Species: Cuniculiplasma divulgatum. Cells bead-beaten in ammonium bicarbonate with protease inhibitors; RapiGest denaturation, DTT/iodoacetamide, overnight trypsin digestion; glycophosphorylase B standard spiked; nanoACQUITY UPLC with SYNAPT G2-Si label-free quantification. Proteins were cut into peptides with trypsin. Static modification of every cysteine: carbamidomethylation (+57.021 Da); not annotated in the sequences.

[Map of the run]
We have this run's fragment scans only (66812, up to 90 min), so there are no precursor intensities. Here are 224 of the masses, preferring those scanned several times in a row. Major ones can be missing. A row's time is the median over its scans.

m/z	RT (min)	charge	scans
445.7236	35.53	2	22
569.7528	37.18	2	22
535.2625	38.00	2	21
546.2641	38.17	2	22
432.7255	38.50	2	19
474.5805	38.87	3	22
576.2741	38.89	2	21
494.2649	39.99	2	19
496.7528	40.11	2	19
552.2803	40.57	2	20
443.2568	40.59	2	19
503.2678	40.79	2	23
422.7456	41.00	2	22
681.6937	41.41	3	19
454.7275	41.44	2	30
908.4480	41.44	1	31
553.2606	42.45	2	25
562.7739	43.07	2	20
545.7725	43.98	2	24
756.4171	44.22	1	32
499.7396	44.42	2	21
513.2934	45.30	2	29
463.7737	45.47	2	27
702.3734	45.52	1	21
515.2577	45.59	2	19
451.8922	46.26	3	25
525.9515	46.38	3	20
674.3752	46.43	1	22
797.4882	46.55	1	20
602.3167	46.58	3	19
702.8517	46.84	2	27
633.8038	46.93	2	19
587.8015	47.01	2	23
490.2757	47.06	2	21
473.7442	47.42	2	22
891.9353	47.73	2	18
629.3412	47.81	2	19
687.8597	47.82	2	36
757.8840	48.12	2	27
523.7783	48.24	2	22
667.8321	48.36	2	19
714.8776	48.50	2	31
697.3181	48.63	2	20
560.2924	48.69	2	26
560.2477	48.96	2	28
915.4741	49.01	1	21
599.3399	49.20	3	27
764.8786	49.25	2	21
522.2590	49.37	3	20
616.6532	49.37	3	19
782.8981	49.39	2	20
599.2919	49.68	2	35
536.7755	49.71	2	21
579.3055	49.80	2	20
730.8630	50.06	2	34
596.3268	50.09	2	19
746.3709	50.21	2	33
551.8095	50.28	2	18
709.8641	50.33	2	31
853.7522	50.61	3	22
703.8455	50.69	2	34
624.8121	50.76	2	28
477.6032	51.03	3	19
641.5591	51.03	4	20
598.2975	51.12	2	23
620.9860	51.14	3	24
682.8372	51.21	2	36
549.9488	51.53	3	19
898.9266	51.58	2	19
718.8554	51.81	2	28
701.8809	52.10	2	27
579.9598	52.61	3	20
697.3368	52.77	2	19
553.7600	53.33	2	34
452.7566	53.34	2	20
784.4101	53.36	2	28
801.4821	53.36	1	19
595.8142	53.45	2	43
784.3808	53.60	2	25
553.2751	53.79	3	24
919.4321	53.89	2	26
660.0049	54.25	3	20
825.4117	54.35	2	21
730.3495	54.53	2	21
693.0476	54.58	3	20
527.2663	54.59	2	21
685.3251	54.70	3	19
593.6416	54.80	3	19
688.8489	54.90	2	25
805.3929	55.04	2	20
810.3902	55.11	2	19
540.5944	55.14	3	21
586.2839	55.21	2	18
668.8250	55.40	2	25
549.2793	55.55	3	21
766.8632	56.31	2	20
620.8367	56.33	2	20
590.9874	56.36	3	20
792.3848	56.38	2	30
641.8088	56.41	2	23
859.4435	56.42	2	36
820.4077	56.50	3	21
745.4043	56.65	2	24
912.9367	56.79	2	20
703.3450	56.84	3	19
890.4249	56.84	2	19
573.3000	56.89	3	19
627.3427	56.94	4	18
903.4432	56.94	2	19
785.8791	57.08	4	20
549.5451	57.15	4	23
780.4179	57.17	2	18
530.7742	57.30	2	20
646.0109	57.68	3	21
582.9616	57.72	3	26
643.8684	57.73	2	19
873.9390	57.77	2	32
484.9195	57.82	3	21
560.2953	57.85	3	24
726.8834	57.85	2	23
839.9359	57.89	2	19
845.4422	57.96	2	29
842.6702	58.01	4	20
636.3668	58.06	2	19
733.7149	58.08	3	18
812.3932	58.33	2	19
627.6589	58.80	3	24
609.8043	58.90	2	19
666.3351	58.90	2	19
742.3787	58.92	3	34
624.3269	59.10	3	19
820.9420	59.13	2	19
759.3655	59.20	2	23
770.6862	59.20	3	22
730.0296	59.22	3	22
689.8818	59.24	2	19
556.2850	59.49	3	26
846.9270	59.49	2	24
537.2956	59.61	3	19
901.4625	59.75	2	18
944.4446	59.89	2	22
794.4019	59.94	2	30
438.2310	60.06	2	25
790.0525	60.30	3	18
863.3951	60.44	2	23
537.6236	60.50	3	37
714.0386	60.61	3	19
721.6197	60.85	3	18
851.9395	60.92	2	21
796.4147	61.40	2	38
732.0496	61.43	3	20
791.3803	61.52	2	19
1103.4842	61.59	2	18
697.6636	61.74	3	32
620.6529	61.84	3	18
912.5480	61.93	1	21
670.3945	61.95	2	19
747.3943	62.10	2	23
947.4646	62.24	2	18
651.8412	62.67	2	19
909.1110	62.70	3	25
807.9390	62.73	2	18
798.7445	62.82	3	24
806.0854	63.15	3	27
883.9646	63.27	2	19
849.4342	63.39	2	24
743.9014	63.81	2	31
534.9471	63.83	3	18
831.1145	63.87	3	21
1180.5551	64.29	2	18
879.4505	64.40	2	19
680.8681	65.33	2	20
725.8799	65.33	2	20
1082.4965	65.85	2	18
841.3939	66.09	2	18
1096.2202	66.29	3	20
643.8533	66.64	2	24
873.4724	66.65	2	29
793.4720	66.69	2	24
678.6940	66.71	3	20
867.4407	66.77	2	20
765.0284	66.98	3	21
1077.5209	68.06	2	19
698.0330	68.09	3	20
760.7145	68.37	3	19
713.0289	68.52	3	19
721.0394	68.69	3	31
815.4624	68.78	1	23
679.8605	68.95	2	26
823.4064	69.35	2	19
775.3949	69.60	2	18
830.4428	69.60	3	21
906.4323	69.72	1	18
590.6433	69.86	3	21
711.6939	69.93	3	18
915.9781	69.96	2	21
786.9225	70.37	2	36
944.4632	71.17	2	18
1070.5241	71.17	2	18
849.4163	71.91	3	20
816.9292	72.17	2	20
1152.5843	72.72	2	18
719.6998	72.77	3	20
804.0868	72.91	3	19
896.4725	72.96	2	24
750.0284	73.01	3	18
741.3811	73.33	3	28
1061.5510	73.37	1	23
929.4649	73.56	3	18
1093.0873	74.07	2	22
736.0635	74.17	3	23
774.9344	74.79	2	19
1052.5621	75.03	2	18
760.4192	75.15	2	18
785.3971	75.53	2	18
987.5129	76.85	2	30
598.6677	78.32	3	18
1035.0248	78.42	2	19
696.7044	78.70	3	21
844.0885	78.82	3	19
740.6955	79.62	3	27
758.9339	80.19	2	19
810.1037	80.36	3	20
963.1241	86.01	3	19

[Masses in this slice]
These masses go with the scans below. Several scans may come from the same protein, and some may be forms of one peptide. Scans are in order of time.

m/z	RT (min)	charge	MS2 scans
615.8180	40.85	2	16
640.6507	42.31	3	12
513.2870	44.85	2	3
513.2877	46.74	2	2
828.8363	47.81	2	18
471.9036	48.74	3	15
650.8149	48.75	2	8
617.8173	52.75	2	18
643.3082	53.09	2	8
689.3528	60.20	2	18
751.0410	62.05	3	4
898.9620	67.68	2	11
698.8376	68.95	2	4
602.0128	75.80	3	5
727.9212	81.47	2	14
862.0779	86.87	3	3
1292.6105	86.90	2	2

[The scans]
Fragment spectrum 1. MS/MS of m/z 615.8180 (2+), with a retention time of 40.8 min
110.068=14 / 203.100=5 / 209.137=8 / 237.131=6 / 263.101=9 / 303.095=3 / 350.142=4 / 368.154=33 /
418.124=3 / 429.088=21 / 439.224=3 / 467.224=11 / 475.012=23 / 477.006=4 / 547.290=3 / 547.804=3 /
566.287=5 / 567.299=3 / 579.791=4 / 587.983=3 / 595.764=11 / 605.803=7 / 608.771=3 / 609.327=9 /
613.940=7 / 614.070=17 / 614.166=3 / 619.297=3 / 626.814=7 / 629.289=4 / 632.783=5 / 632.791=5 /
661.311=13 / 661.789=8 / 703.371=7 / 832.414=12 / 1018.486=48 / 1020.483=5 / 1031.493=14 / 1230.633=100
Ranked matches:
- VLGEETGIQER - 0.90
Identified fragments:
110.068=14 <n/a> / 203.100=5 <n/a> / 209.137=8 <n/a> / 237.131=6 <n/a> / 263.101=9 <n/a> / 303.095=3 <n/a> / 350.142=4 <n/a> / 368.154=33 <n/a> /
418.124=3 <n/a> / 429.088=21 <n/a> / 439.224=3 <n/a> / 467.224=11 <n/a> / 475.012=23 <n/a> / 477.006=4 <n/a> / 547.290=3 <n/a> / 547.804=3 <n/a> /
566.287=5 <y10^2+> / 567.299=3 <n/a> / 579.791=4 <n/a> / 587.983=3 <n/a> / 595.764=11 <n/a> / 605.803=7 <n/a> / 608.771=3 <n/a> / 609.327=9 <n/a> /
613.940=7 <n/a> / 614.070=17 <n/a> / 614.166=3 <n/a> / 619.297=3 <n/a> / 626.814=7 <n/a> / 629.289=4 <n/a> / 632.783=5 <n/a> / 632.791=5 <n/a> /
661.311=13 <n/a> / 661.789=8 <n/a> / 703.371=7 <y6> / 832.414=12 <y7> / 1018.486=48 <y9> / 1020.483=5 <n/a> / 1031.493=14 <n/a> / 1230.633=100 <parent>

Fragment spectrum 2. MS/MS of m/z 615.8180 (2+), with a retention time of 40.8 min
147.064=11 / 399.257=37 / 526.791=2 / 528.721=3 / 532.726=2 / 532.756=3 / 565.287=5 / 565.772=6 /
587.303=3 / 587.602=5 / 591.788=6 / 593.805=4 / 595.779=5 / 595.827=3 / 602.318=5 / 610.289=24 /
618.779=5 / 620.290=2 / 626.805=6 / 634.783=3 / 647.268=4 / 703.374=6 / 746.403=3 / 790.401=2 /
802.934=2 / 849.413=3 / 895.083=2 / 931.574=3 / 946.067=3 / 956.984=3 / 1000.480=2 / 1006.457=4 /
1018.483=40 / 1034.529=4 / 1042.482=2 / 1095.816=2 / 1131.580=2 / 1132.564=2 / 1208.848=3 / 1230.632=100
Ranked matches:
- VLGEETGIQER - 0.90
Identified fragments:
147.064=11 <n/a> / 399.257=37 <n/a> / 526.791=2 <n/a> / 528.721=3 <n/a> / 532.726=2 <n/a> / 532.756=3 <n/a> / 565.287=5 <n/a> / 565.772=6 <n/a> /
587.303=3 <n/a> / 587.602=5 <n/a> / 591.788=6 <n/a> / 593.805=4 <n/a> / 595.779=5 <n/a> / 595.827=3 <n/a> / 602.318=5 <y5> / 610.289=24 <n/a> /
618.779=5 <n/a> / 620.290=2 <n/a> / 626.805=6 <n/a> / 634.783=3 <n/a> / 647.268=4 <n/a> / 703.374=6 <y6> / 746.403=3 <n/a> / 790.401=2 <n/a> /
802.934=2 <n/a> / 849.413=3 <n/a> / 895.083=2 <n/a> / 931.574=3 <n/a> / 946.067=3 <n/a> / 956.984=3 <n/a> / 1000.480=2 <y9-18> / 1006.457=4 <n/a> /
1018.483=40 <y9> / 1034.529=4 <n/a> / 1042.482=2 <n/a> / 1095.816=2 <n/a> / 1131.580=2 <y10> / 1132.564=2 <n/a> / 1208.848=3 <n/a> / 1230.632=100 <parent>

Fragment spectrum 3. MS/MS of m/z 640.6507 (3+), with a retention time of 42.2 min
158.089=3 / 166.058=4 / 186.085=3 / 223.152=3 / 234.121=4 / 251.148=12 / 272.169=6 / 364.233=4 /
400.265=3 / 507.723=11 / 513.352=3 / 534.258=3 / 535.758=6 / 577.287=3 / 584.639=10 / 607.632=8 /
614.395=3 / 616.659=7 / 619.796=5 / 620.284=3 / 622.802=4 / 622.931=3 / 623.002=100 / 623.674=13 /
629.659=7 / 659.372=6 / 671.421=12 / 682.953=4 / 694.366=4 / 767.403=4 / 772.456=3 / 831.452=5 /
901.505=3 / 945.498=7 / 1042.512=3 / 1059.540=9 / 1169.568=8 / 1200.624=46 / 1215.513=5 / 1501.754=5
Ranked matches:
- VSVEHTSTNPTGPIHMGR - 0.60
Identified fragments:
158.089=3 <n/a> / 166.058=4 <n/a> / 186.085=3 <n/a> / 223.152=3 <n/a> / 234.121=4 <n/a> / 251.148=12 <n/a> / 272.169=6 <n/a> / 364.233=4 <n/a> /
400.265=3 <n/a> / 507.723=11 <n/a> / 513.352=3 <n/a> / 534.258=3 <b5-18> / 535.758=6 <n/a> / 577.287=3 <b11^2+> / 584.639=10 <n/a> / 607.632=8 <y17^3+> /
614.395=3 <n/a> / 616.659=7 <n/a> / 619.796=5 <n/a> / 620.284=3 <n/a> / 622.802=4 <n/a> / 622.931=3 <n/a> / 623.002=100 <n/a> / 623.674=13 <n/a> /
629.659=7 <n/a> / 659.372=6 <n/a> / 671.421=12 <n/a> / 682.953=4 <n/a> / 694.366=4 <n/a> / 767.403=4 <y7> / 772.456=3 <n/a> / 831.452=5 <n/a> /
901.505=3 <n/a> / 945.498=7 <n/a> / 1042.512=3 <n/a> / 1059.540=9 <n/a> / 1169.568=8 <n/a> / 1200.624=46 <n/a> / 1215.513=5 <n/a> / 1501.754=5 <n/a>

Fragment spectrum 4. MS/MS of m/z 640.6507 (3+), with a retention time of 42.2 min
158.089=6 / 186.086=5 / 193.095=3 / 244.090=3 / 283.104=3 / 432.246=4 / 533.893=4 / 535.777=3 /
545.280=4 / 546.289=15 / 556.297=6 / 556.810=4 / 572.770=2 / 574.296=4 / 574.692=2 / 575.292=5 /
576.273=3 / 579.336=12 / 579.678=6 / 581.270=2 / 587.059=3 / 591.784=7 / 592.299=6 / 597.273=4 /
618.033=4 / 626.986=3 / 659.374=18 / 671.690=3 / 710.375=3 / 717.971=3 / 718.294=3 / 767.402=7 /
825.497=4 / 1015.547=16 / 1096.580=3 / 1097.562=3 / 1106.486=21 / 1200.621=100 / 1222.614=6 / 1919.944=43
Ranked matches:
- VSVEHTSTNPTGPIHMGR - 0.60
Identified fragments:
158.089=6 <n/a> / 186.086=5 <n/a> / 193.095=3 <n/a> / 244.090=3 <n/a> / 283.104=3 <n/a> / 432.246=4 <n/a> / 533.893=4 <n/a> / 535.777=3 <n/a> /
545.280=4 <n/a> / 546.289=15 <n/a> / 556.297=6 <n/a> / 556.810=4 <n/a> / 572.770=2 <n/a> / 574.296=4 <n/a> / 574.692=2 <n/a> / 575.292=5 <n/a> /
576.273=3 <n/a> / 579.336=12 <n/a> / 579.678=6 <n/a> / 581.270=2 <n/a> / 587.059=3 <n/a> / 591.784=7 <n/a> / 592.299=6 <n/a> / 597.273=4 <b12-17^2+> /
618.033=4 <n/a> / 626.986=3 <n/a> / 659.374=18 <n/a> / 671.690=3 <n/a> / 710.375=3 <y6> / 717.971=3 <n/a> / 718.294=3 <n/a> / 767.402=7 <y7> /
825.497=4 <n/a> / 1015.547=16 <n/a> / 1096.580=3 <n/a> / 1097.562=3 <n/a> / 1106.486=21 <n/a> / 1200.621=100 <n/a> / 1222.614=6 <n/a> / 1919.944=43 <parent>

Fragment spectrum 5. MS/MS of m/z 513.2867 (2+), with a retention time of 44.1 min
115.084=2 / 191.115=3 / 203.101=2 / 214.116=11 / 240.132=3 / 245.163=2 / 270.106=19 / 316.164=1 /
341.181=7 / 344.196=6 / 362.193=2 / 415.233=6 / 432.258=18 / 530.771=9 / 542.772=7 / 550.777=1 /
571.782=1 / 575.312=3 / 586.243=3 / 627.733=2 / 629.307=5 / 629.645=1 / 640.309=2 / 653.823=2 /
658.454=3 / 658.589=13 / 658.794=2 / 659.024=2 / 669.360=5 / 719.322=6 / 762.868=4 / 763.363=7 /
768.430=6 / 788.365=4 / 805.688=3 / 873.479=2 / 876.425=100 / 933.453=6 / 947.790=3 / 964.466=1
Ranked matches:
- GTVVYVYPK - 0.90
Identified fragments:
115.084=2 <n/a> / 191.115=3 <n/a> / 203.101=2 <n/a> / 214.116=11 <n/a> / 240.132=3 <b3-18> / 245.163=2 <n/a> / 270.106=19 <n/a> / 316.164=1 <n/a> /
341.181=7 <n/a> / 344.196=6 <n/a> / 362.193=2 <n/a> / 415.233=6 <n/a> / 432.258=18 <n/a> / 530.771=9 <n/a> / 542.772=7 <n/a> / 550.777=1 <n/a> /
571.782=1 <n/a> / 575.312=3 <n/a> / 586.243=3 <n/a> / 627.733=2 <n/a> / 629.307=5 <n/a> / 629.645=1 <n/a> / 640.309=2 <n/a> / 653.823=2 <n/a> /
658.454=3 <n/a> / 658.589=13 <n/a> / 658.794=2 <n/a> / 659.024=2 <n/a> / 669.360=5 <y5> / 719.322=6 <n/a> / 762.868=4 <n/a> / 763.363=7 <n/a> /
768.430=6 <y6> / 788.365=4 <n/a> / 805.688=3 <n/a> / 873.479=2 <n/a> / 876.425=100 <n/a> / 933.453=6 <n/a> / 947.790=3 <n/a> / 964.466=1 <n/a>

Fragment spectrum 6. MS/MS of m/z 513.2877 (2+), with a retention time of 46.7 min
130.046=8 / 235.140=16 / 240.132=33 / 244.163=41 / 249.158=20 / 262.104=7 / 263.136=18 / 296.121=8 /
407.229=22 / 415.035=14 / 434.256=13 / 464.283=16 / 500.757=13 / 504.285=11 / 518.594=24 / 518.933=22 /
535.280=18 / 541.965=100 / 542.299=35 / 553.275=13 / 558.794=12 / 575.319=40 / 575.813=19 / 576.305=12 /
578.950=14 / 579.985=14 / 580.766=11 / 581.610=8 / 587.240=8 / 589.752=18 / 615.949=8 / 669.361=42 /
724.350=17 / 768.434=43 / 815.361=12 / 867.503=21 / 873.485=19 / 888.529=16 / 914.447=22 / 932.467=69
Ranked matches:
- GTVVYVYPK - 0.99
Identified fragments:
130.046=8 <n/a> / 235.140=16 <n/a> / 240.132=33 <b3-18> / 244.163=41 <y2> / 249.158=20 <n/a> / 262.104=7 <n/a> / 263.136=18 <n/a> / 296.121=8 <n/a> /
407.229=22 <y3> / 415.035=14 <n/a> / 434.256=13 <y7^2+> / 464.283=16 <n/a> / 500.757=13 <n/a> / 504.285=11 <parent-18^2+> / 518.594=24 <n/a> / 518.933=22 <n/a> /
535.280=18 <n/a> / 541.965=100 <n/a> / 542.299=35 <n/a> / 553.275=13 <n/a> / 558.794=12 <n/a> / 575.319=40 <n/a> / 575.813=19 <n/a> / 576.305=12 <n/a> /
578.950=14 <n/a> / 579.985=14 <n/a> / 580.766=11 <n/a> / 581.610=8 <n/a> / 587.240=8 <n/a> / 589.752=18 <n/a> / 615.949=8 <n/a> / 669.361=42 <y5> /
724.350=17 <n/a> / 768.434=43 <y6> / 815.361=12 <n/a> / 867.503=21 <y7> / 873.485=19 <n/a> / 888.529=16 <n/a> / 914.447=22 <n/a> / 932.467=69 <n/a>

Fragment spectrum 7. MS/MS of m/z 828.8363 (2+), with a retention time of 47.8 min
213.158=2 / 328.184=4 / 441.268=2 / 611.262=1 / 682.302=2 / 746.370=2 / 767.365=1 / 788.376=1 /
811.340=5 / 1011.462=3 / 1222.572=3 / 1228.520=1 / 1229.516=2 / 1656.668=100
Ranked matches:
- DDTPGCTVEACEFR - 0.90
Identified fragments:
213.158=2 <n/a> / 328.184=4 <n/a> / 441.268=2 <n/a> / 611.262=1 <y4> / 682.302=2 <y5> / 746.370=2 <n/a> / 767.365=1 <n/a> / 788.376=1 <n/a> /
811.340=5 <y6> / 1011.462=3 <y8> / 1222.572=3 <n/a> / 1228.520=1 <y10> / 1229.516=2 <y10 M+1> / 1656.668=100 <parent>

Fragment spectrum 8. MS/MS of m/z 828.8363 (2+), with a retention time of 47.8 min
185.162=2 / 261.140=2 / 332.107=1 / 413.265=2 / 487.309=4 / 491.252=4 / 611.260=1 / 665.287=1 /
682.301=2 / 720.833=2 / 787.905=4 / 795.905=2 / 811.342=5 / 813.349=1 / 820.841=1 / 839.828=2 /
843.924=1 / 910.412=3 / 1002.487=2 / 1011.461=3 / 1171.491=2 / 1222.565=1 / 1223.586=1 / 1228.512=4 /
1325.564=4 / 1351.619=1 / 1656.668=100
Same precursor as scan 7 and at about the same time. The peaks in common include scan 7's y4, y5, y6, y8 and y10.
Ranked matches:
- DDTPGCTVEACEFR - 0.99
Identified fragments:
185.162=2 <n/a> / 261.140=2 <n/a> / 332.107=1 <b3> / 413.265=2 <n/a> / 487.309=4 <n/a> / 491.252=4 <n/a> / 611.260=1 <y4> / 665.287=1 <n/a> /
682.301=2 <y5> / 720.833=2 <n/a> / 787.905=4 <n/a> / 795.905=2 <n/a> / 811.342=5 <y6> / 813.349=1 <n/a> / 820.841=1 <n/a> / 839.828=2 <n/a> /
843.924=1 <n/a> / 910.412=3 <y7> / 1002.487=2 <n/a> / 1011.461=3 <y8> / 1171.491=2 <y9> / 1222.565=1 <n/a> / 1223.586=1 <n/a> / 1228.512=4 <y10> /
1325.564=4 <y11> / 1351.619=1 <n/a> / 1656.668=100 <parent>

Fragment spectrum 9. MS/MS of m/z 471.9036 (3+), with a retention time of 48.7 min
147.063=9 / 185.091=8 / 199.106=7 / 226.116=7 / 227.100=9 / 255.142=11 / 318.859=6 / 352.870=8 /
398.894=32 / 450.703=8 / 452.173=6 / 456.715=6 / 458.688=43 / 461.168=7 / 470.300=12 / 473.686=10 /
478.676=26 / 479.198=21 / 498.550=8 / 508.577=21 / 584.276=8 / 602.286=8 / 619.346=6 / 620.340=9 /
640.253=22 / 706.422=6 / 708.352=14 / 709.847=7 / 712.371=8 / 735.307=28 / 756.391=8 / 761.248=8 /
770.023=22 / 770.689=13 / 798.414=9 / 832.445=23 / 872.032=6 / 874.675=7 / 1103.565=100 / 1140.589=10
Ranked matches:
- IPEFETLDQHGK - 0.90
Identified fragments:
147.063=9 <n/a> / 185.091=8 <n/a> / 199.106=7 <n/a> / 226.116=7 <n/a> / 227.100=9 <n/a> / 255.142=11 <n/a> / 318.859=6 <n/a> / 352.870=8 <n/a> /
398.894=32 <n/a> / 450.703=8 <n/a> / 452.173=6 <n/a> / 456.715=6 <n/a> / 458.688=43 <n/a> / 461.168=7 <n/a> / 470.300=12 <n/a> / 473.686=10 <n/a> /
478.676=26 <n/a> / 479.198=21 <n/a> / 498.550=8 <n/a> / 508.577=21 <n/a> / 584.276=8 <y5> / 602.286=8 <y10^2+> / 619.346=6 <n/a> / 620.340=9 <n/a> /
640.253=22 <n/a> / 706.422=6 <n/a> / 708.352=14 <n/a> / 709.847=7 <n/a> / 712.371=8 <n/a> / 735.307=28 <n/a> / 756.391=8 <n/a> / 761.248=8 <n/a> /
770.023=22 <n/a> / 770.689=13 <n/a> / 798.414=9 <y7> / 832.445=23 <n/a> / 872.032=6 <n/a> / 874.675=7 <n/a> / 1103.565=100 <n/a> / 1140.589=10 <n/a>

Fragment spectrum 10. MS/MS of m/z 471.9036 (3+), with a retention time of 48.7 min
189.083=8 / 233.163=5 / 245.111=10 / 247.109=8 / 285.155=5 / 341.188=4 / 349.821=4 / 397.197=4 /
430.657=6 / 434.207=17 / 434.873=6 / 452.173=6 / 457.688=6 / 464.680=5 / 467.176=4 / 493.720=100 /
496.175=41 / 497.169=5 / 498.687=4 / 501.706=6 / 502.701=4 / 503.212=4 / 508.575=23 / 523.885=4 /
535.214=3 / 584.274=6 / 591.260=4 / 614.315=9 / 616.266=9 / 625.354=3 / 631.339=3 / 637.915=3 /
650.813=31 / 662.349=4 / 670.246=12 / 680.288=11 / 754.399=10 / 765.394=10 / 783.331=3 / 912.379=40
Ranked matches:
- IPEFETLDQHGK - 0.90
Identified fragments:
189.083=8 <n/a> / 233.163=5 <n/a> / 245.111=10 <n/a> / 247.109=8 <n/a> / 285.155=5 <n/a> / 341.188=4 <y3> / 349.821=4 <n/a> / 397.197=4 <n/a> /
430.657=6 <n/a> / 434.207=17 <n/a> / 434.873=6 <n/a> / 452.173=6 <n/a> / 457.688=6 <n/a> / 464.680=5 <n/a> / 467.176=4 <n/a> / 493.720=100 <n/a> /
496.175=41 <n/a> / 497.169=5 <n/a> / 498.687=4 <n/a> / 501.706=6 <n/a> / 502.701=4 <n/a> / 503.212=4 <n/a> / 508.575=23 <n/a> / 523.885=4 <n/a> /
535.214=3 <n/a> / 584.274=6 <y5> / 591.260=4 <n/a> / 614.315=9 <n/a> / 616.266=9 <n/a> / 625.354=3 <n/a> / 631.339=3 <n/a> / 637.915=3 <n/a> /
650.813=31 <y11^2+> / 662.349=4 <n/a> / 670.246=12 <n/a> / 680.288=11 <n/a> / 754.399=10 <n/a> / 765.394=10 <n/a> / 783.331=3 <n/a> / 912.379=40 <n/a>

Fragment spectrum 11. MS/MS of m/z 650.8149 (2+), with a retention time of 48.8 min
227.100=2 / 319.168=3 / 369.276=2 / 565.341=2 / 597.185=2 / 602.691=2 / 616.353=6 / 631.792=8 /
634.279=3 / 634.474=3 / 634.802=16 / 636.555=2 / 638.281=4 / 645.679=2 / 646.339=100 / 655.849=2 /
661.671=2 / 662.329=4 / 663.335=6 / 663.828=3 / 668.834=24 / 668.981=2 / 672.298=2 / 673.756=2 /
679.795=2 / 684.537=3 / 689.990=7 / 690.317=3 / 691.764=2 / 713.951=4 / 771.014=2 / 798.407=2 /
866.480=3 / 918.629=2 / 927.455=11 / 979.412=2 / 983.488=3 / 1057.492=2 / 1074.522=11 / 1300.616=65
Ranked matches:
- PEFETLDQHGK - 0.50
Identified fragments:
227.100=2 <b2> / 319.168=3 <n/a> / 369.276=2 <n/a> / 565.341=2 <n/a> / 597.185=2 <n/a> / 602.691=2 <n/a> / 616.353=6 <n/a> / 631.792=8 <n/a> /
634.279=3 <n/a> / 634.474=3 <n/a> / 634.802=16 <n/a> / 636.555=2 <n/a> / 638.281=4 <n/a> / 645.679=2 <n/a> / 646.339=100 <n/a> / 655.849=2 <n/a> /
661.671=2 <n/a> / 662.329=4 <n/a> / 663.335=6 <n/a> / 663.828=3 <n/a> / 668.834=24 <n/a> / 668.981=2 <n/a> / 672.298=2 <n/a> / 673.756=2 <n/a> /
679.795=2 <n/a> / 684.537=3 <n/a> / 689.990=7 <n/a> / 690.317=3 <n/a> / 691.764=2 <n/a> / 713.951=4 <n/a> / 771.014=2 <n/a> / 798.407=2 <y7> /
866.480=3 <n/a> / 918.629=2 <n/a> / 927.455=11 <y8> / 979.412=2 <n/a> / 983.488=3 <n/a> / 1057.492=2 <y9-17> / 1074.522=11 <y9> / 1300.616=65 <parent>

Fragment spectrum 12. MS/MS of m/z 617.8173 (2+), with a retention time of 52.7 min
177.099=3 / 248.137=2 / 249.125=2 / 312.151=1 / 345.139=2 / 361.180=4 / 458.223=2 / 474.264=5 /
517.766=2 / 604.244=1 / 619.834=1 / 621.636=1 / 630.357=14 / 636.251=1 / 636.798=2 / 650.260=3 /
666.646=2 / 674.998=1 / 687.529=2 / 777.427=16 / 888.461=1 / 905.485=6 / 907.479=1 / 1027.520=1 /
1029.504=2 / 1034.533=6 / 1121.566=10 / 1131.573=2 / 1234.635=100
Ranked matches:
- ISEQFGVLGER - 0.90
Identified fragments:
177.099=3 <n/a> / 248.137=2 <n/a> / 249.125=2 <n/a> / 312.151=1 <b3-18> / 345.139=2 <int(SEQ)> / 361.180=4 <y3> / 458.223=2 <b4> / 474.264=5 <y4> /
517.766=2 <y9^2+> / 604.244=1 <n/a> / 619.834=1 <n/a> / 621.636=1 <n/a> / 630.357=14 <y6> / 636.251=1 <n/a> / 636.798=2 <n/a> / 650.260=3 <n/a> /
666.646=2 <n/a> / 674.998=1 <n/a> / 687.529=2 <n/a> / 777.427=16 <y7> / 888.461=1 <y8-17> / 905.485=6 <y8> / 907.479=1 <n/a> / 1027.520=1 <n/a> /
1029.504=2 <n/a> / 1034.533=6 <y9> / 1121.566=10 <y10> / 1131.573=2 <n/a> / 1234.635=100 <parent>

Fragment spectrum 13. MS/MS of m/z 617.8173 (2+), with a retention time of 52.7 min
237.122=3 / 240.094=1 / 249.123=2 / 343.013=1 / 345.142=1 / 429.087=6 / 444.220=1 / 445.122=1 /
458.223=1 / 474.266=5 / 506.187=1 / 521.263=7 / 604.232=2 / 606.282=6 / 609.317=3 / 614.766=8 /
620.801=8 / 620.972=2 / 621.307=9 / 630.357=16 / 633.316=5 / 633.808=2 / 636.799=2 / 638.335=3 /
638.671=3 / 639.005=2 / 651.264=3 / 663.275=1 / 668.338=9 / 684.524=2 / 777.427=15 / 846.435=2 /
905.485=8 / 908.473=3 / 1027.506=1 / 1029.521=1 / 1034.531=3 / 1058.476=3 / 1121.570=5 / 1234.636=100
Same precursor as scan 12 and at about the same time. The peaks in common include scan 12's b4, y4, y6, y7, y8, y9 and y10.
Ranked matches:
- ISEQFGVLGER - 0.90
Identified fragments:
237.122=3 <n/a> / 240.094=1 <n/a> / 249.123=2 <n/a> / 343.013=1 <n/a> / 345.142=1 <int(SEQ)> / 429.087=6 <n/a> / 444.220=1 <n/a> / 445.122=1 <n/a> /
458.223=1 <b4> / 474.266=5 <y4> / 506.187=1 <n/a> / 521.263=7 <n/a> / 604.232=2 <n/a> / 606.282=6 <n/a> / 609.317=3 <parent-17^2+> / 614.766=8 <n/a> /
620.801=8 <n/a> / 620.972=2 <n/a> / 621.307=9 <n/a> / 630.357=16 <y6> / 633.316=5 <n/a> / 633.808=2 <n/a> / 636.799=2 <n/a> / 638.335=3 <n/a> /
638.671=3 <n/a> / 639.005=2 <n/a> / 651.264=3 <n/a> / 663.275=1 <n/a> / 668.338=9 <n/a> / 684.524=2 <n/a> / 777.427=15 <y7> / 846.435=2 <n/a> /
905.485=8 <y8> / 908.473=3 <n/a> / 1027.506=1 <n/a> / 1029.521=1 <n/a> / 1034.531=3 <y9> / 1058.476=3 <n/a> / 1121.570=5 <y10> / 1234.636=100 <n/a>

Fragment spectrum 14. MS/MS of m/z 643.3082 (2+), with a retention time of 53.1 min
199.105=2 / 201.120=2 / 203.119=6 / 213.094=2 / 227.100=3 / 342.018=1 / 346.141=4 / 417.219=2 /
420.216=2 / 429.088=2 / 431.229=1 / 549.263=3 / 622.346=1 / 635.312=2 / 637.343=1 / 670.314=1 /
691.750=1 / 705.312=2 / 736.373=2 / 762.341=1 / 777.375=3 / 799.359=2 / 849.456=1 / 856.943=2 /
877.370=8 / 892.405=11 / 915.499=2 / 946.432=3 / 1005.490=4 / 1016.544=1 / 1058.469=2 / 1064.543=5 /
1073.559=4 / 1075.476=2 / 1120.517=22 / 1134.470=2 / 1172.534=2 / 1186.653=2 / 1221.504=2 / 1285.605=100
Ranked matches:
- IPEFETLDQHG - 0.90
Identified fragments:
199.105=2 <n/a> / 201.120=2 <n/a> / 203.119=6 <n/a> / 213.094=2 <y2> / 227.100=3 <n/a> / 342.018=1 <n/a> / 346.141=4 <n/a> / 417.219=2 <n/a> /
420.216=2 <n/a> / 429.088=2 <n/a> / 431.229=1 <n/a> / 549.263=3 <n/a> / 622.346=1 <n/a> / 635.312=2 <n/a> / 637.343=1 <n/a> / 670.314=1 <y6> /
691.750=1 <n/a> / 705.312=2 <n/a> / 736.373=2 <n/a> / 762.341=1 <n/a> / 777.375=3 <n/a> / 799.359=2 <y7> / 849.456=1 <n/a> / 856.943=2 <n/a> /
877.370=8 <n/a> / 892.405=11 <n/a> / 915.499=2 <n/a> / 946.432=3 <y8> / 1005.490=4 <n/a> / 1016.544=1 <n/a> / 1058.469=2 <n/a> / 1064.543=5 <n/a> /
1073.559=4 <n/a> / 1075.476=2 <y9> / 1120.517=22 <n/a> / 1134.470=2 <n/a> / 1172.534=2 <y10> / 1186.653=2 <n/a> / 1221.504=2 <n/a> / 1285.605=100 <parent>

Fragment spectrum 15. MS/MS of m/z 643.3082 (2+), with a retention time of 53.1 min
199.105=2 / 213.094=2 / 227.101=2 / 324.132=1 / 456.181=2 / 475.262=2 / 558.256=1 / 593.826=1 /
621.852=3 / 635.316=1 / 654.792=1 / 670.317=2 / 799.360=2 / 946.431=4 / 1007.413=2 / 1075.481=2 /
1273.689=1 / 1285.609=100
Same precursor as scan 14 and at about the same time. The peaks in common include that scan's y2, y6, y7, y8 and y9.
Ranked matches:
- IPEFETLDQHG - 0.90
Identified fragments:
199.105=2 <n/a> / 213.094=2 <y2> / 227.101=2 <n/a> / 324.132=1 <y3-17> / 456.181=2 <y4> / 475.262=2 <n/a> / 558.256=1 <n/a> / 593.826=1 <n/a> /
621.852=3 <n/a> / 635.316=1 <n/a> / 654.792=1 <n/a> / 670.317=2 <y6> / 799.360=2 <y7> / 946.431=4 <y8> / 1007.413=2 <n/a> / 1075.481=2 <y9> /
1273.689=1 <n/a> / 1285.609=100 <parent>

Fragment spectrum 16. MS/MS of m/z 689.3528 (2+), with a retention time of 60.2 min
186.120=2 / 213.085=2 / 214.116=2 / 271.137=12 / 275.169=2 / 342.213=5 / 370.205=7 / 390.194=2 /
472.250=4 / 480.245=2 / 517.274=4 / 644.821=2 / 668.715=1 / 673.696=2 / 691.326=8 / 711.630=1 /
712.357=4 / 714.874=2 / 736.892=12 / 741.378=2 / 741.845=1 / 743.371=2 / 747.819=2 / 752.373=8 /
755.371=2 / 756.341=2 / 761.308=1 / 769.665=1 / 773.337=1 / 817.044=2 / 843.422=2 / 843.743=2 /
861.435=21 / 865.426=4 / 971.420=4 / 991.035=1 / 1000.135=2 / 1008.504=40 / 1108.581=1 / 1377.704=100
Ranked matches:
- GVNVFGISVDDQK - 0.99
Identified fragments:
186.120=2 <n/a> / 213.085=2 <n/a> / 214.116=2 <n/a> / 271.137=12 <b3> / 275.169=2 <y2> / 342.213=5 <a4> / 370.205=7 <b4> / 390.194=2 <y3> /
472.250=4 <n/a> / 480.245=2 <n/a> / 517.274=4 <b5> / 644.821=2 <n/a> / 668.715=1 <n/a> / 673.696=2 <n/a> / 691.326=8 <y6> / 711.630=1 <n/a> /
712.357=4 <n/a> / 714.874=2 <n/a> / 736.892=12 <n/a> / 741.378=2 <n/a> / 741.845=1 <n/a> / 743.371=2 <n/a> / 747.819=2 <n/a> / 752.373=8 <n/a> /
755.371=2 <n/a> / 756.341=2 <n/a> / 761.308=1 <n/a> / 769.665=1 <n/a> / 773.337=1 <n/a> / 817.044=2 <n/a> / 843.422=2 <y8-18> / 843.743=2 <n/a> /
861.435=21 <y8> / 865.426=4 <n/a> / 971.420=4 <n/a> / 991.035=1 <n/a> / 1000.135=2 <n/a> / 1008.504=40 <y9> / 1108.581=1 <n/a> / 1377.704=100 <n/a>

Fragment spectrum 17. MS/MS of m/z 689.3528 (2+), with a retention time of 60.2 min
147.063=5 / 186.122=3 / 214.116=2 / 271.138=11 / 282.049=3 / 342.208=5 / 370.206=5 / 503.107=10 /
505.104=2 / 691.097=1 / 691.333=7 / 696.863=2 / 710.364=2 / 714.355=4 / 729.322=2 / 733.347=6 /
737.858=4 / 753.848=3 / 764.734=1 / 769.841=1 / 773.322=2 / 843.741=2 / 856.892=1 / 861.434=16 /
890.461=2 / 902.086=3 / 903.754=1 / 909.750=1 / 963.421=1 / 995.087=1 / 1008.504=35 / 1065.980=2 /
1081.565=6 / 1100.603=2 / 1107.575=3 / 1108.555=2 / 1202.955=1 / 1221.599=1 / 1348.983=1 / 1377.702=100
Same precursor as scan 16 and at about the same time. Shared peaks include that scan's b3, b4, y6, y8 and y9.
Ranked matches:
- GVNVFGISVDDQK - 0.90
Identified fragments:
147.063=5 <n/a> / 186.122=3 <n/a> / 214.116=2 <n/a> / 271.138=11 <b3> / 282.049=3 <n/a> / 342.208=5 <n/a> / 370.206=5 <b4> / 503.107=10 <n/a> /
505.104=2 <n/a> / 691.097=1 <n/a> / 691.333=7 <y6> / 696.863=2 <n/a> / 710.364=2 <n/a> / 714.355=4 <n/a> / 729.322=2 <n/a> / 733.347=6 <n/a> /
737.858=4 <n/a> / 753.848=3 <n/a> / 764.734=1 <n/a> / 769.841=1 <n/a> / 773.322=2 <n/a> / 843.741=2 <n/a> / 856.892=1 <n/a> / 861.434=16 <y8> /
890.461=2 <n/a> / 902.086=3 <n/a> / 903.754=1 <n/a> / 909.750=1 <n/a> / 963.421=1 <n/a> / 995.087=1 <n/a> / 1008.504=35 <y9> / 1065.980=2 <n/a> /
1081.565=6 <n/a> / 1100.603=2 <n/a> / 1107.575=3 <y10> / 1108.555=2 <n/a> / 1202.955=1 <n/a> / 1221.599=1 <y11> / 1348.983=1 <n/a> / 1377.702=100 <parent>

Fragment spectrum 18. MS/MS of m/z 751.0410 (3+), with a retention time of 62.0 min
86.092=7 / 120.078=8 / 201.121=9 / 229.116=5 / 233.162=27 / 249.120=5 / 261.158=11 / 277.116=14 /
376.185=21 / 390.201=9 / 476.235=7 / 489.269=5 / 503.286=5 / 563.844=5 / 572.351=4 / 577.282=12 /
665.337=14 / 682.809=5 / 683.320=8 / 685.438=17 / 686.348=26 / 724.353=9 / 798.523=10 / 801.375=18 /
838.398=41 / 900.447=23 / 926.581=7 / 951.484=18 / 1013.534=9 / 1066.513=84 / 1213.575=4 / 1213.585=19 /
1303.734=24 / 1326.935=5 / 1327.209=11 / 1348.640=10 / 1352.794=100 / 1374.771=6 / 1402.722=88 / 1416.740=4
Ranked matches: no peptide assigned

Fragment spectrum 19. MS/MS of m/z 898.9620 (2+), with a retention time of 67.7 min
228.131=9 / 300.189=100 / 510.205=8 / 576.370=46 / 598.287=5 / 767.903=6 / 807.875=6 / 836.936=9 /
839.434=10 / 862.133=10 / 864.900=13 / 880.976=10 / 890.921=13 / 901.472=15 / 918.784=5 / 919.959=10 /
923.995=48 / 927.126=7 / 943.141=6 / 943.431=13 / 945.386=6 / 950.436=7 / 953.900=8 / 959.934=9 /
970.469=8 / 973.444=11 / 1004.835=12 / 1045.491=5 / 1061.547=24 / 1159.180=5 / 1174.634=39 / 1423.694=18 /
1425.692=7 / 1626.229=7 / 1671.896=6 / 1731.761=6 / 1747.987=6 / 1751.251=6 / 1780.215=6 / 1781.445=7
Ranked matches:
- TYMNIIDDSSQIVGIK - 0.60
Identified fragments:
228.131=9 <n/a> / 300.189=100 <y3-17> / 510.205=8 <b4> / 576.370=46 <n/a> / 598.287=5 <n/a> / 767.903=6 <n/a> / 807.875=6 <n/a> / 836.936=9 <n/a> /
839.434=10 <y15-18^2+> / 862.133=10 <n/a> / 864.900=13 <n/a> / 880.976=10 <n/a> / 890.921=13 <n/a> / 901.472=15 <n/a> / 918.784=5 <n/a> / 919.959=10 <n/a> /
923.995=48 <n/a> / 927.126=7 <n/a> / 943.141=6 <n/a> / 943.431=13 <n/a> / 945.386=6 <n/a> / 950.436=7 <n/a> / 953.900=8 <n/a> / 959.934=9 <n/a> /
970.469=8 <n/a> / 973.444=11 <n/a> / 1004.835=12 <n/a> / 1045.491=5 <n/a> / 1061.547=24 <y10> / 1159.180=5 <n/a> / 1174.634=39 <y11> / 1423.694=18 <n/a> /
1425.692=7 <n/a> / 1626.229=7 <n/a> / 1671.896=6 <n/a> / 1731.761=6 <n/a> / 1747.987=6 <n/a> / 1751.251=6 <n/a> / 1780.215=6 <n/a> / 1781.445=7 <n/a>

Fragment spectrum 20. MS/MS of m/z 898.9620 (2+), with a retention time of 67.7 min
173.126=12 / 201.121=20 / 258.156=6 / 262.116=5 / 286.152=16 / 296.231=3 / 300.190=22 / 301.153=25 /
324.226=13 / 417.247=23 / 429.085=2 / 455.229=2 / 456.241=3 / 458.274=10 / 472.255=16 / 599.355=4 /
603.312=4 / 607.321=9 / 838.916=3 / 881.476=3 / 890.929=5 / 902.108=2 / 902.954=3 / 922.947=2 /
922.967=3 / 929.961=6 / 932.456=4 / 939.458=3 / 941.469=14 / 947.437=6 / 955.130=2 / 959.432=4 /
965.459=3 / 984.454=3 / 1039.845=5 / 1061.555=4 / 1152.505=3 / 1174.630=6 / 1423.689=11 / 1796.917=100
Ranked matches:
- TYMNIIDDSSQIVGIK - 0.60
Identified fragments:
173.126=12 <n/a> / 201.121=20 <n/a> / 258.156=6 <n/a> / 262.116=5 <n/a> / 286.152=16 <n/a> / 296.231=3 <n/a> / 300.190=22 <y3-17> / 301.153=25 <n/a> /
324.226=13 <n/a> / 417.247=23 <n/a> / 429.085=2 <n/a> / 455.229=2 <n/a> / 456.241=3 <n/a> / 458.274=10 <n/a> / 472.255=16 <n/a> / 599.355=4 <n/a> /
603.312=4 <n/a> / 607.321=9 <n/a> / 838.916=3 <n/a> / 881.476=3 <n/a> / 890.929=5 <n/a> / 902.108=2 <n/a> / 902.954=3 <n/a> / 922.947=2 <n/a> /
922.967=3 <n/a> / 929.961=6 <n/a> / 932.456=4 <n/a> / 939.458=3 <n/a> / 941.469=14 <n/a> / 947.437=6 <n/a> / 955.130=2 <n/a> / 959.432=4 <n/a> /
965.459=3 <n/a> / 984.454=3 <n/a> / 1039.845=5 <n/a> / 1061.555=4 <y10> / 1152.505=3 <n/a> / 1174.630=6 <y11> / 1423.689=11 <n/a> / 1796.917=100 <parent>

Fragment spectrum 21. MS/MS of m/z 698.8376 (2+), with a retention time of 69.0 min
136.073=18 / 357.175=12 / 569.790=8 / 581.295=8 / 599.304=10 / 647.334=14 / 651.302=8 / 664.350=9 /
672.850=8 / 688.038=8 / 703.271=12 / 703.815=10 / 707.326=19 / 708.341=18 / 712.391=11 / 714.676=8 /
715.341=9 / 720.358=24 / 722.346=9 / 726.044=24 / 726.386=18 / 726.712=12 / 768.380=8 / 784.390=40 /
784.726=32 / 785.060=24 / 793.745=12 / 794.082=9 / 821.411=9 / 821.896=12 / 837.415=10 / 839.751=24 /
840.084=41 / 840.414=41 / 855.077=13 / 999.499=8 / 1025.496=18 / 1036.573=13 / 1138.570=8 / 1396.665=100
Ranked matches: not identified

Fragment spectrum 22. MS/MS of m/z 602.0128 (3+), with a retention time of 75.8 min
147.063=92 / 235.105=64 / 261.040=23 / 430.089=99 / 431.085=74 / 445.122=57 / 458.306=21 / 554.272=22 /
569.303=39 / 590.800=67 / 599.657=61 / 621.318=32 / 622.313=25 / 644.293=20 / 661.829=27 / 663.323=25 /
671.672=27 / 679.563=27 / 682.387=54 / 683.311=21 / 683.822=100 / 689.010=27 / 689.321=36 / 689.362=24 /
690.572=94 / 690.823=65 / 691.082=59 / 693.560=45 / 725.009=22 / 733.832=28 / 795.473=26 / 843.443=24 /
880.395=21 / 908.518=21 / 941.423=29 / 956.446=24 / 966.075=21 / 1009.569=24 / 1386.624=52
Ranked matches:
- SLRPDIITGYILDLSK - 0.90
Identified fragments:
147.063=92 <n/a> / 235.105=64 <n/a> / 261.040=23 <n/a> / 430.089=99 <n/a> / 431.085=74 <n/a> / 445.122=57 <n/a> / 458.306=21 <n/a> / 554.272=22 <n/a> /
569.303=39 <b5> / 590.800=67 <n/a> / 599.657=61 <n/a> / 621.318=32 <n/a> / 622.313=25 <n/a> / 644.293=20 <n/a> / 661.829=27 <n/a> / 663.323=25 <n/a> /
671.672=27 <n/a> / 679.563=27 <n/a> / 682.387=54 <b6> / 683.311=21 <n/a> / 683.822=100 <n/a> / 689.010=27 <n/a> / 689.321=36 <n/a> / 689.362=24 <n/a> /
690.572=94 <n/a> / 690.823=65 <n/a> / 691.082=59 <n/a> / 693.560=45 <n/a> / 725.009=22 <n/a> / 733.832=28 <n/a> / 795.473=26 <b7> / 843.443=24 <n/a> /
880.395=21 <n/a> / 908.518=21 <y8> / 941.423=29 <n/a> / 956.446=24 <n/a> / 966.075=21 <n/a> / 1009.569=24 <y9> / 1386.624=52 <n/a>

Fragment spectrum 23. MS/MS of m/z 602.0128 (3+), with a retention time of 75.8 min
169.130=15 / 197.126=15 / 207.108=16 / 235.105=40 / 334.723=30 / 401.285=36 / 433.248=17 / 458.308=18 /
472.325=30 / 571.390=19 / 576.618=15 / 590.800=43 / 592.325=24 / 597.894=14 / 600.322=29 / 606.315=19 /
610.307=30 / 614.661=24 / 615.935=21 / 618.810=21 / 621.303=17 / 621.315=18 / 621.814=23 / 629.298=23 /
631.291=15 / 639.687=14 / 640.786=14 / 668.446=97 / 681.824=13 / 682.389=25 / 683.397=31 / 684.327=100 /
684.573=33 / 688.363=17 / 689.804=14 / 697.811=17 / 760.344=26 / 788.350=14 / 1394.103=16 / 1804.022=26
Ranked matches:
- SLRPDIITGYILDLSK - 0.60
Identified fragments:
169.130=15 <n/a> / 197.126=15 <n/a> / 207.108=16 <n/a> / 235.105=40 <n/a> / 334.723=30 <n/a> / 401.285=36 <n/a> / 433.248=17 <n/a> / 458.308=18 <n/a> /
472.325=30 <n/a> / 571.390=19 <n/a> / 576.618=15 <n/a> / 590.800=43 <n/a> / 592.325=24 <n/a> / 597.894=14 <n/a> / 600.322=29 <n/a> / 606.315=19 <n/a> /
610.307=30 <n/a> / 614.661=24 <n/a> / 615.935=21 <n/a> / 618.810=21 <n/a> / 621.303=17 <n/a> / 621.315=18 <n/a> / 621.814=23 <n/a> / 629.298=23 <n/a> /
631.291=15 <n/a> / 639.687=14 <n/a> / 640.786=14 <n/a> / 668.446=97 <n/a> / 681.824=13 <n/a> / 682.389=25 <b6> / 683.397=31 <n/a> / 684.327=100 <n/a> /
684.573=33 <n/a> / 688.363=17 <n/a> / 689.804=14 <n/a> / 697.811=17 <n/a> / 760.344=26 <n/a> / 788.350=14 <n/a> / 1394.103=16 <n/a> / 1804.022=26 <parent>

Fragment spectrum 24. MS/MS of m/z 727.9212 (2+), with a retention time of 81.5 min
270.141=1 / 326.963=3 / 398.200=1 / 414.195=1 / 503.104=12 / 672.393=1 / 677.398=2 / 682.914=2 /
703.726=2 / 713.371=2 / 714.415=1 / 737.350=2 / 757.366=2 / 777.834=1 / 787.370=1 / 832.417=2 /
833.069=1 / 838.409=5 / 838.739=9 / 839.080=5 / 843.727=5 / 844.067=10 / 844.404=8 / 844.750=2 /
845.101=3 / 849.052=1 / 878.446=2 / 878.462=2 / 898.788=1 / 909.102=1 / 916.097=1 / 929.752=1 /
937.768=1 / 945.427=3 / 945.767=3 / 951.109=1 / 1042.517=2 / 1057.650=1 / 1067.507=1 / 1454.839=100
Ranked matches:
- TPAQIALNWLLSK - 0.90
Identified fragments:
270.141=1 <b3> / 326.963=3 <n/a> / 398.200=1 <b4> / 414.195=1 <n/a> / 503.104=12 <n/a> / 672.393=1 <n/a> / 677.398=2 <y12^2+> / 682.914=2 <n/a> /
703.726=2 <n/a> / 713.371=2 <n/a> / 714.415=1 <n/a> / 737.350=2 <n/a> / 757.366=2 <n/a> / 777.834=1 <n/a> / 787.370=1 <n/a> / 832.417=2 <n/a> /
833.069=1 <n/a> / 838.409=5 <n/a> / 838.739=9 <n/a> / 839.080=5 <n/a> / 843.727=5 <n/a> / 844.067=10 <n/a> / 844.404=8 <n/a> / 844.750=2 <n/a> /
845.101=3 <n/a> / 849.052=1 <n/a> / 878.446=2 <n/a> / 878.462=2 <n/a> / 898.788=1 <n/a> / 909.102=1 <n/a> / 916.097=1 <n/a> / 929.752=1 <n/a> /
937.768=1 <n/a> / 945.427=3 <n/a> / 945.767=3 <n/a> / 951.109=1 <n/a> / 1042.517=2 <n/a> / 1057.650=1 <y9> / 1067.507=1 <n/a> / 1454.839=100 <parent>

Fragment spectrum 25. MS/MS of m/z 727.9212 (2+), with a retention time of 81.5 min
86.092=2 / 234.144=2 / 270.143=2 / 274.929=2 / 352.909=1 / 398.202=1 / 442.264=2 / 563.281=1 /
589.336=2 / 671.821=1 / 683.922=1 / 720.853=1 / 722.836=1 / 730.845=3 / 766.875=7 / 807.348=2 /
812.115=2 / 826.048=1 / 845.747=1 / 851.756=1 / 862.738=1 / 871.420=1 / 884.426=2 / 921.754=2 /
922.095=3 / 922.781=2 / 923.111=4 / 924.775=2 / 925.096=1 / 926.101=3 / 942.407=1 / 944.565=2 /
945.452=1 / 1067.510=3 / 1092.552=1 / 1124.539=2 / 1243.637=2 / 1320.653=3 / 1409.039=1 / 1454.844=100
Ranked matches:
- TPAQIALNWLLSK - 0.90
Identified fragments:
86.092=2 <n/a> / 234.144=2 <y2> / 270.143=2 <b3> / 274.929=2 <n/a> / 352.909=1 <n/a> / 398.202=1 <b4> / 442.264=2 <n/a> / 563.281=1 <n/a> /
589.336=2 <n/a> / 671.821=1 <n/a> / 683.922=1 <n/a> / 720.853=1 <n/a> / 722.836=1 <n/a> / 730.845=3 <n/a> / 766.875=7 <n/a> / 807.348=2 <n/a> /
812.115=2 <n/a> / 826.048=1 <n/a> / 845.747=1 <n/a> / 851.756=1 <n/a> / 862.738=1 <n/a> / 871.420=1 <n/a> / 884.426=2 <n/a> / 921.754=2 <n/a> /
922.095=3 <n/a> / 922.781=2 <n/a> / 923.111=4 <n/a> / 924.775=2 <n/a> / 925.096=1 <n/a> / 926.101=3 <n/a> / 942.407=1 <n/a> / 944.565=2 <y8> /
945.452=1 <n/a> / 1067.510=3 <n/a> / 1092.552=1 <n/a> / 1124.539=2 <n/a> / 1243.637=2 <n/a> / 1320.653=3 <n/a> / 1409.039=1 <n/a> / 1454.844=100 <parent>

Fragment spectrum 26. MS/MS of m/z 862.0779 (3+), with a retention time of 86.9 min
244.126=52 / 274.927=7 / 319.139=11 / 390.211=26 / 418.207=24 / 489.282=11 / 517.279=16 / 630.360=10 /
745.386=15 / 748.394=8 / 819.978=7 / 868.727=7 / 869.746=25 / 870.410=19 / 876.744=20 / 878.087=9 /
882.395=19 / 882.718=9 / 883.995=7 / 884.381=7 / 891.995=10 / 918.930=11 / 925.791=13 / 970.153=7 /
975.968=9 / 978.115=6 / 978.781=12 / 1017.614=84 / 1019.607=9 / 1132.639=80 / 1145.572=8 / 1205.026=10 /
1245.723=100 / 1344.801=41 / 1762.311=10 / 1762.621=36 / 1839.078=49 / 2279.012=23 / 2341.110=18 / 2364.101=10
Ranked matches:
- LTESEISEMESLSSEALIDYLPQ - 0.60
Identified fragments:
244.126=52 <y2> / 274.927=7 <n/a> / 319.139=11 <n/a> / 390.211=26 <n/a> / 418.207=24 <n/a> / 489.282=11 <n/a> / 517.279=16 <n/a> / 630.360=10 <n/a> /
745.386=15 <n/a> / 748.394=8 <y6> / 819.978=7 <n/a> / 868.727=7 <n/a> / 869.746=25 <n/a> / 870.410=19 <n/a> / 876.744=20 <n/a> / 878.087=9 <n/a> /
882.395=19 <n/a> / 882.718=9 <n/a> / 883.995=7 <n/a> / 884.381=7 <n/a> / 891.995=10 <n/a> / 918.930=11 <n/a> / 925.791=13 <n/a> / 970.153=7 <n/a> /
975.968=9 <n/a> / 978.115=6 <n/a> / 978.781=12 <n/a> / 1017.614=84 <n/a> / 1019.607=9 <n/a> / 1132.639=80 <n/a> / 1145.572=8 <n/a> / 1205.026=10 <n/a> /
1245.723=100 <n/a> / 1344.801=41 <n/a> / 1762.311=10 <n/a> / 1762.621=36 <n/a> / 1839.078=49 <n/a> / 2279.012=23 <n/a> / 2341.110=18 <b21> / 2364.101=10 <n/a>

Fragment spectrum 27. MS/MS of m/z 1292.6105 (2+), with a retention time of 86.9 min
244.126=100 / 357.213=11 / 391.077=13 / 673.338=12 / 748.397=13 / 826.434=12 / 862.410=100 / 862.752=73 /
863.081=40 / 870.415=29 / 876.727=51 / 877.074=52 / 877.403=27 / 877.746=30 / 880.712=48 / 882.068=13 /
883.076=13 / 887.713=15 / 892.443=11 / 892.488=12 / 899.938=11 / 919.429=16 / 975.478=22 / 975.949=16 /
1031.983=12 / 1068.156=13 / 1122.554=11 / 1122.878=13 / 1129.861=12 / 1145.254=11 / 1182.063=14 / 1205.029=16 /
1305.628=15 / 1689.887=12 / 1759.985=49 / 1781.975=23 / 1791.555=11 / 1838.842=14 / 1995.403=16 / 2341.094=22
Ranked matches:
- LTESEISEMESLSSEALIDYLPQ - 0.60
Identified fragments:
244.126=100 <y2> / 357.213=11 <y3> / 391.077=13 <n/a> / 673.338=12 <b6> / 748.397=13 <y6> / 826.434=12 <n/a> / 862.410=100 <n/a> / 862.752=73 <n/a> /
863.081=40 <n/a> / 870.415=29 <n/a> / 876.727=51 <n/a> / 877.074=52 <n/a> / 877.403=27 <n/a> / 877.746=30 <n/a> / 880.712=48 <n/a> / 882.068=13 <n/a> /
883.076=13 <n/a> / 887.713=15 <n/a> / 892.443=11 <n/a> / 892.488=12 <n/a> / 899.938=11 <n/a> / 919.429=16 <n/a> / 975.478=22 <n/a> / 975.949=16 <n/a> /
1031.983=12 <n/a> / 1068.156=13 <n/a> / 1122.554=11 <n/a> / 1122.878=13 <n/a> / 1129.861=12 <n/a> / 1145.254=11 <n/a> / 1182.063=14 <n/a> / 1205.029=16 <n/a> /
1305.628=15 <n/a> / 1689.887=12 <n/a> / 1759.985=49 <n/a> / 1781.975=23 <n/a> / 1791.555=11 <n/a> / 1838.842=14 <n/a> / 1995.403=16 <n/a> / 2341.094=22 <b21>

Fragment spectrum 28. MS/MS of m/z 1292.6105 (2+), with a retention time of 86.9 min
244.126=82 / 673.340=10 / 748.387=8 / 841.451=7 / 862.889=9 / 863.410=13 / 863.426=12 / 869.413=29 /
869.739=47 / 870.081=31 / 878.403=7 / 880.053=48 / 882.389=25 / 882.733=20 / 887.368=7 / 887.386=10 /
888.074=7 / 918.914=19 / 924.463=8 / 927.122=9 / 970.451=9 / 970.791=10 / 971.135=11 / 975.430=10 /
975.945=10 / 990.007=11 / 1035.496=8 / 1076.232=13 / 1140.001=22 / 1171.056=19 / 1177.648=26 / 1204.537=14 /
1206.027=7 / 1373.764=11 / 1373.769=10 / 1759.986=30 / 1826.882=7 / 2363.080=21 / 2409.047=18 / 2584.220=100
Ranked matches:
- LTESEISEMESLSSEALIDYLPQ - 0.60
Identified fragments:
244.126=82 <y2> / 673.340=10 <b6> / 748.387=8 <y6> / 841.451=7 <n/a> / 862.889=9 <n/a> / 863.410=13 <n/a> / 863.426=12 <n/a> / 869.413=29 <n/a> /
869.739=47 <n/a> / 870.081=31 <n/a> / 878.403=7 <n/a> / 880.053=48 <n/a> / 882.389=25 <n/a> / 882.733=20 <n/a> / 887.368=7 <n/a> / 887.386=10 <n/a> /
888.074=7 <n/a> / 918.914=19 <n/a> / 924.463=8 <n/a> / 927.122=9 <n/a> / 970.451=9 <n/a> / 970.791=10 <n/a> / 971.135=11 <n/a> / 975.430=10 <n/a> /
975.945=10 <n/a> / 990.007=11 <n/a> / 1035.496=8 <n/a> / 1076.232=13 <n/a> / 1140.001=22 <n/a> / 1171.056=19 <n/a> / 1177.648=26 <n/a> / 1204.537=14 <n/a> /
1206.027=7 <n/a> / 1373.764=11 <n/a> / 1373.769=10 <n/a> / 1759.986=30 <n/a> / 1826.882=7 <n/a> / 2363.080=21 <n/a> / 2409.047=18 <n/a> / 2584.220=100 <parent>

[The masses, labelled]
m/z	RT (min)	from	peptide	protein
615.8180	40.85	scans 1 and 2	VLGEETGIQER	Arginine--tRNA ligase (A0A1N5WCI8)
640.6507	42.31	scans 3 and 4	VSVEHTSTNPTGPIHMGR (uncertain)	Arginine--tRNA ligase (A0A1N5WCI8), if the peptide is right
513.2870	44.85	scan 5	GTVVYVYPK	thioredoxin-dependent peroxiredoxin (A0A1N5SHD2)
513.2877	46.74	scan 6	GTVVYVYPK	thioredoxin-dependent peroxiredoxin (A0A1N5SHD2)
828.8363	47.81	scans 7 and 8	DDTPGCTVEACEFR	thioredoxin-dependent peroxiredoxin (A0A1N5SHD2)
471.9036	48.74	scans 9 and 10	IPEFETLDQHGK	thioredoxin-dependent peroxiredoxin (A0A1N5SHD2)
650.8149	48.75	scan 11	PEFETLDQHGK (uncertain)	thioredoxin-dependent peroxiredoxin (A0A1N5SHD2), if the peptide is right
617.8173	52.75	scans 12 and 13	ISEQFGVLGER	thioredoxin-dependent peroxiredoxin (A0A1N5SHD2)
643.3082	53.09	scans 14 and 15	IPEFETLDQHG	thioredoxin-dependent peroxiredoxin (A0A1N5SHD2)
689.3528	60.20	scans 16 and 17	GVNVFGISVDDQK	thioredoxin-dependent peroxiredoxin (A0A1N5SHD2)
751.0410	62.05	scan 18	unknown	-
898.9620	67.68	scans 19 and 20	TYMNIIDDSSQIVGIK (uncertain)	Arginine--tRNA ligase (A0A1N5WCI8), if the peptide is right
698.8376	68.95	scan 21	unknown	-
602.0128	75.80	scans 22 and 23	SLRPDIITGYILDLSK	Arginine--tRNA ligase (A0A1N5WCI8)
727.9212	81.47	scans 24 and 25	TPAQIALNWLLSK	Aldo/keto reductase family oxidoreductase (A0A1N5WT97)
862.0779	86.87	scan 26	LTESEISEMESLSSEALIDYLPQ (uncertain)	Aldo/keto reductase family oxidoreductase (A0A1N5WT97), if the peptide is right
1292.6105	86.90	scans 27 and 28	LTESEISEMESLSSEALIDYLPQ (uncertain)	Aldo/keto reductase family oxidoreductase (A0A1N5WT97), if the peptide is right

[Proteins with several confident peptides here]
- Scans 1, 2 and 22: 2 peptides of Arginine--tRNA ligase (CPM_1729, A0A1N5WCI8). These scans cover residues 487-502 and 513-523 of its 550 residues. Scans 3, 4, 19, 20 and 23 may belong here too.
- Scans 5, 6, 7, 8, 9, 10, 12, 13, 14, 15, 16 and 17: 6 peptides of thioredoxin-dependent peroxiredoxin (CSP5_0227, A0A1N5SHD2). These scans cover residues 11-22, 42-55, 65-77, 100-110 and 123-131 of its 152 residues. Scan 11 may belong here too.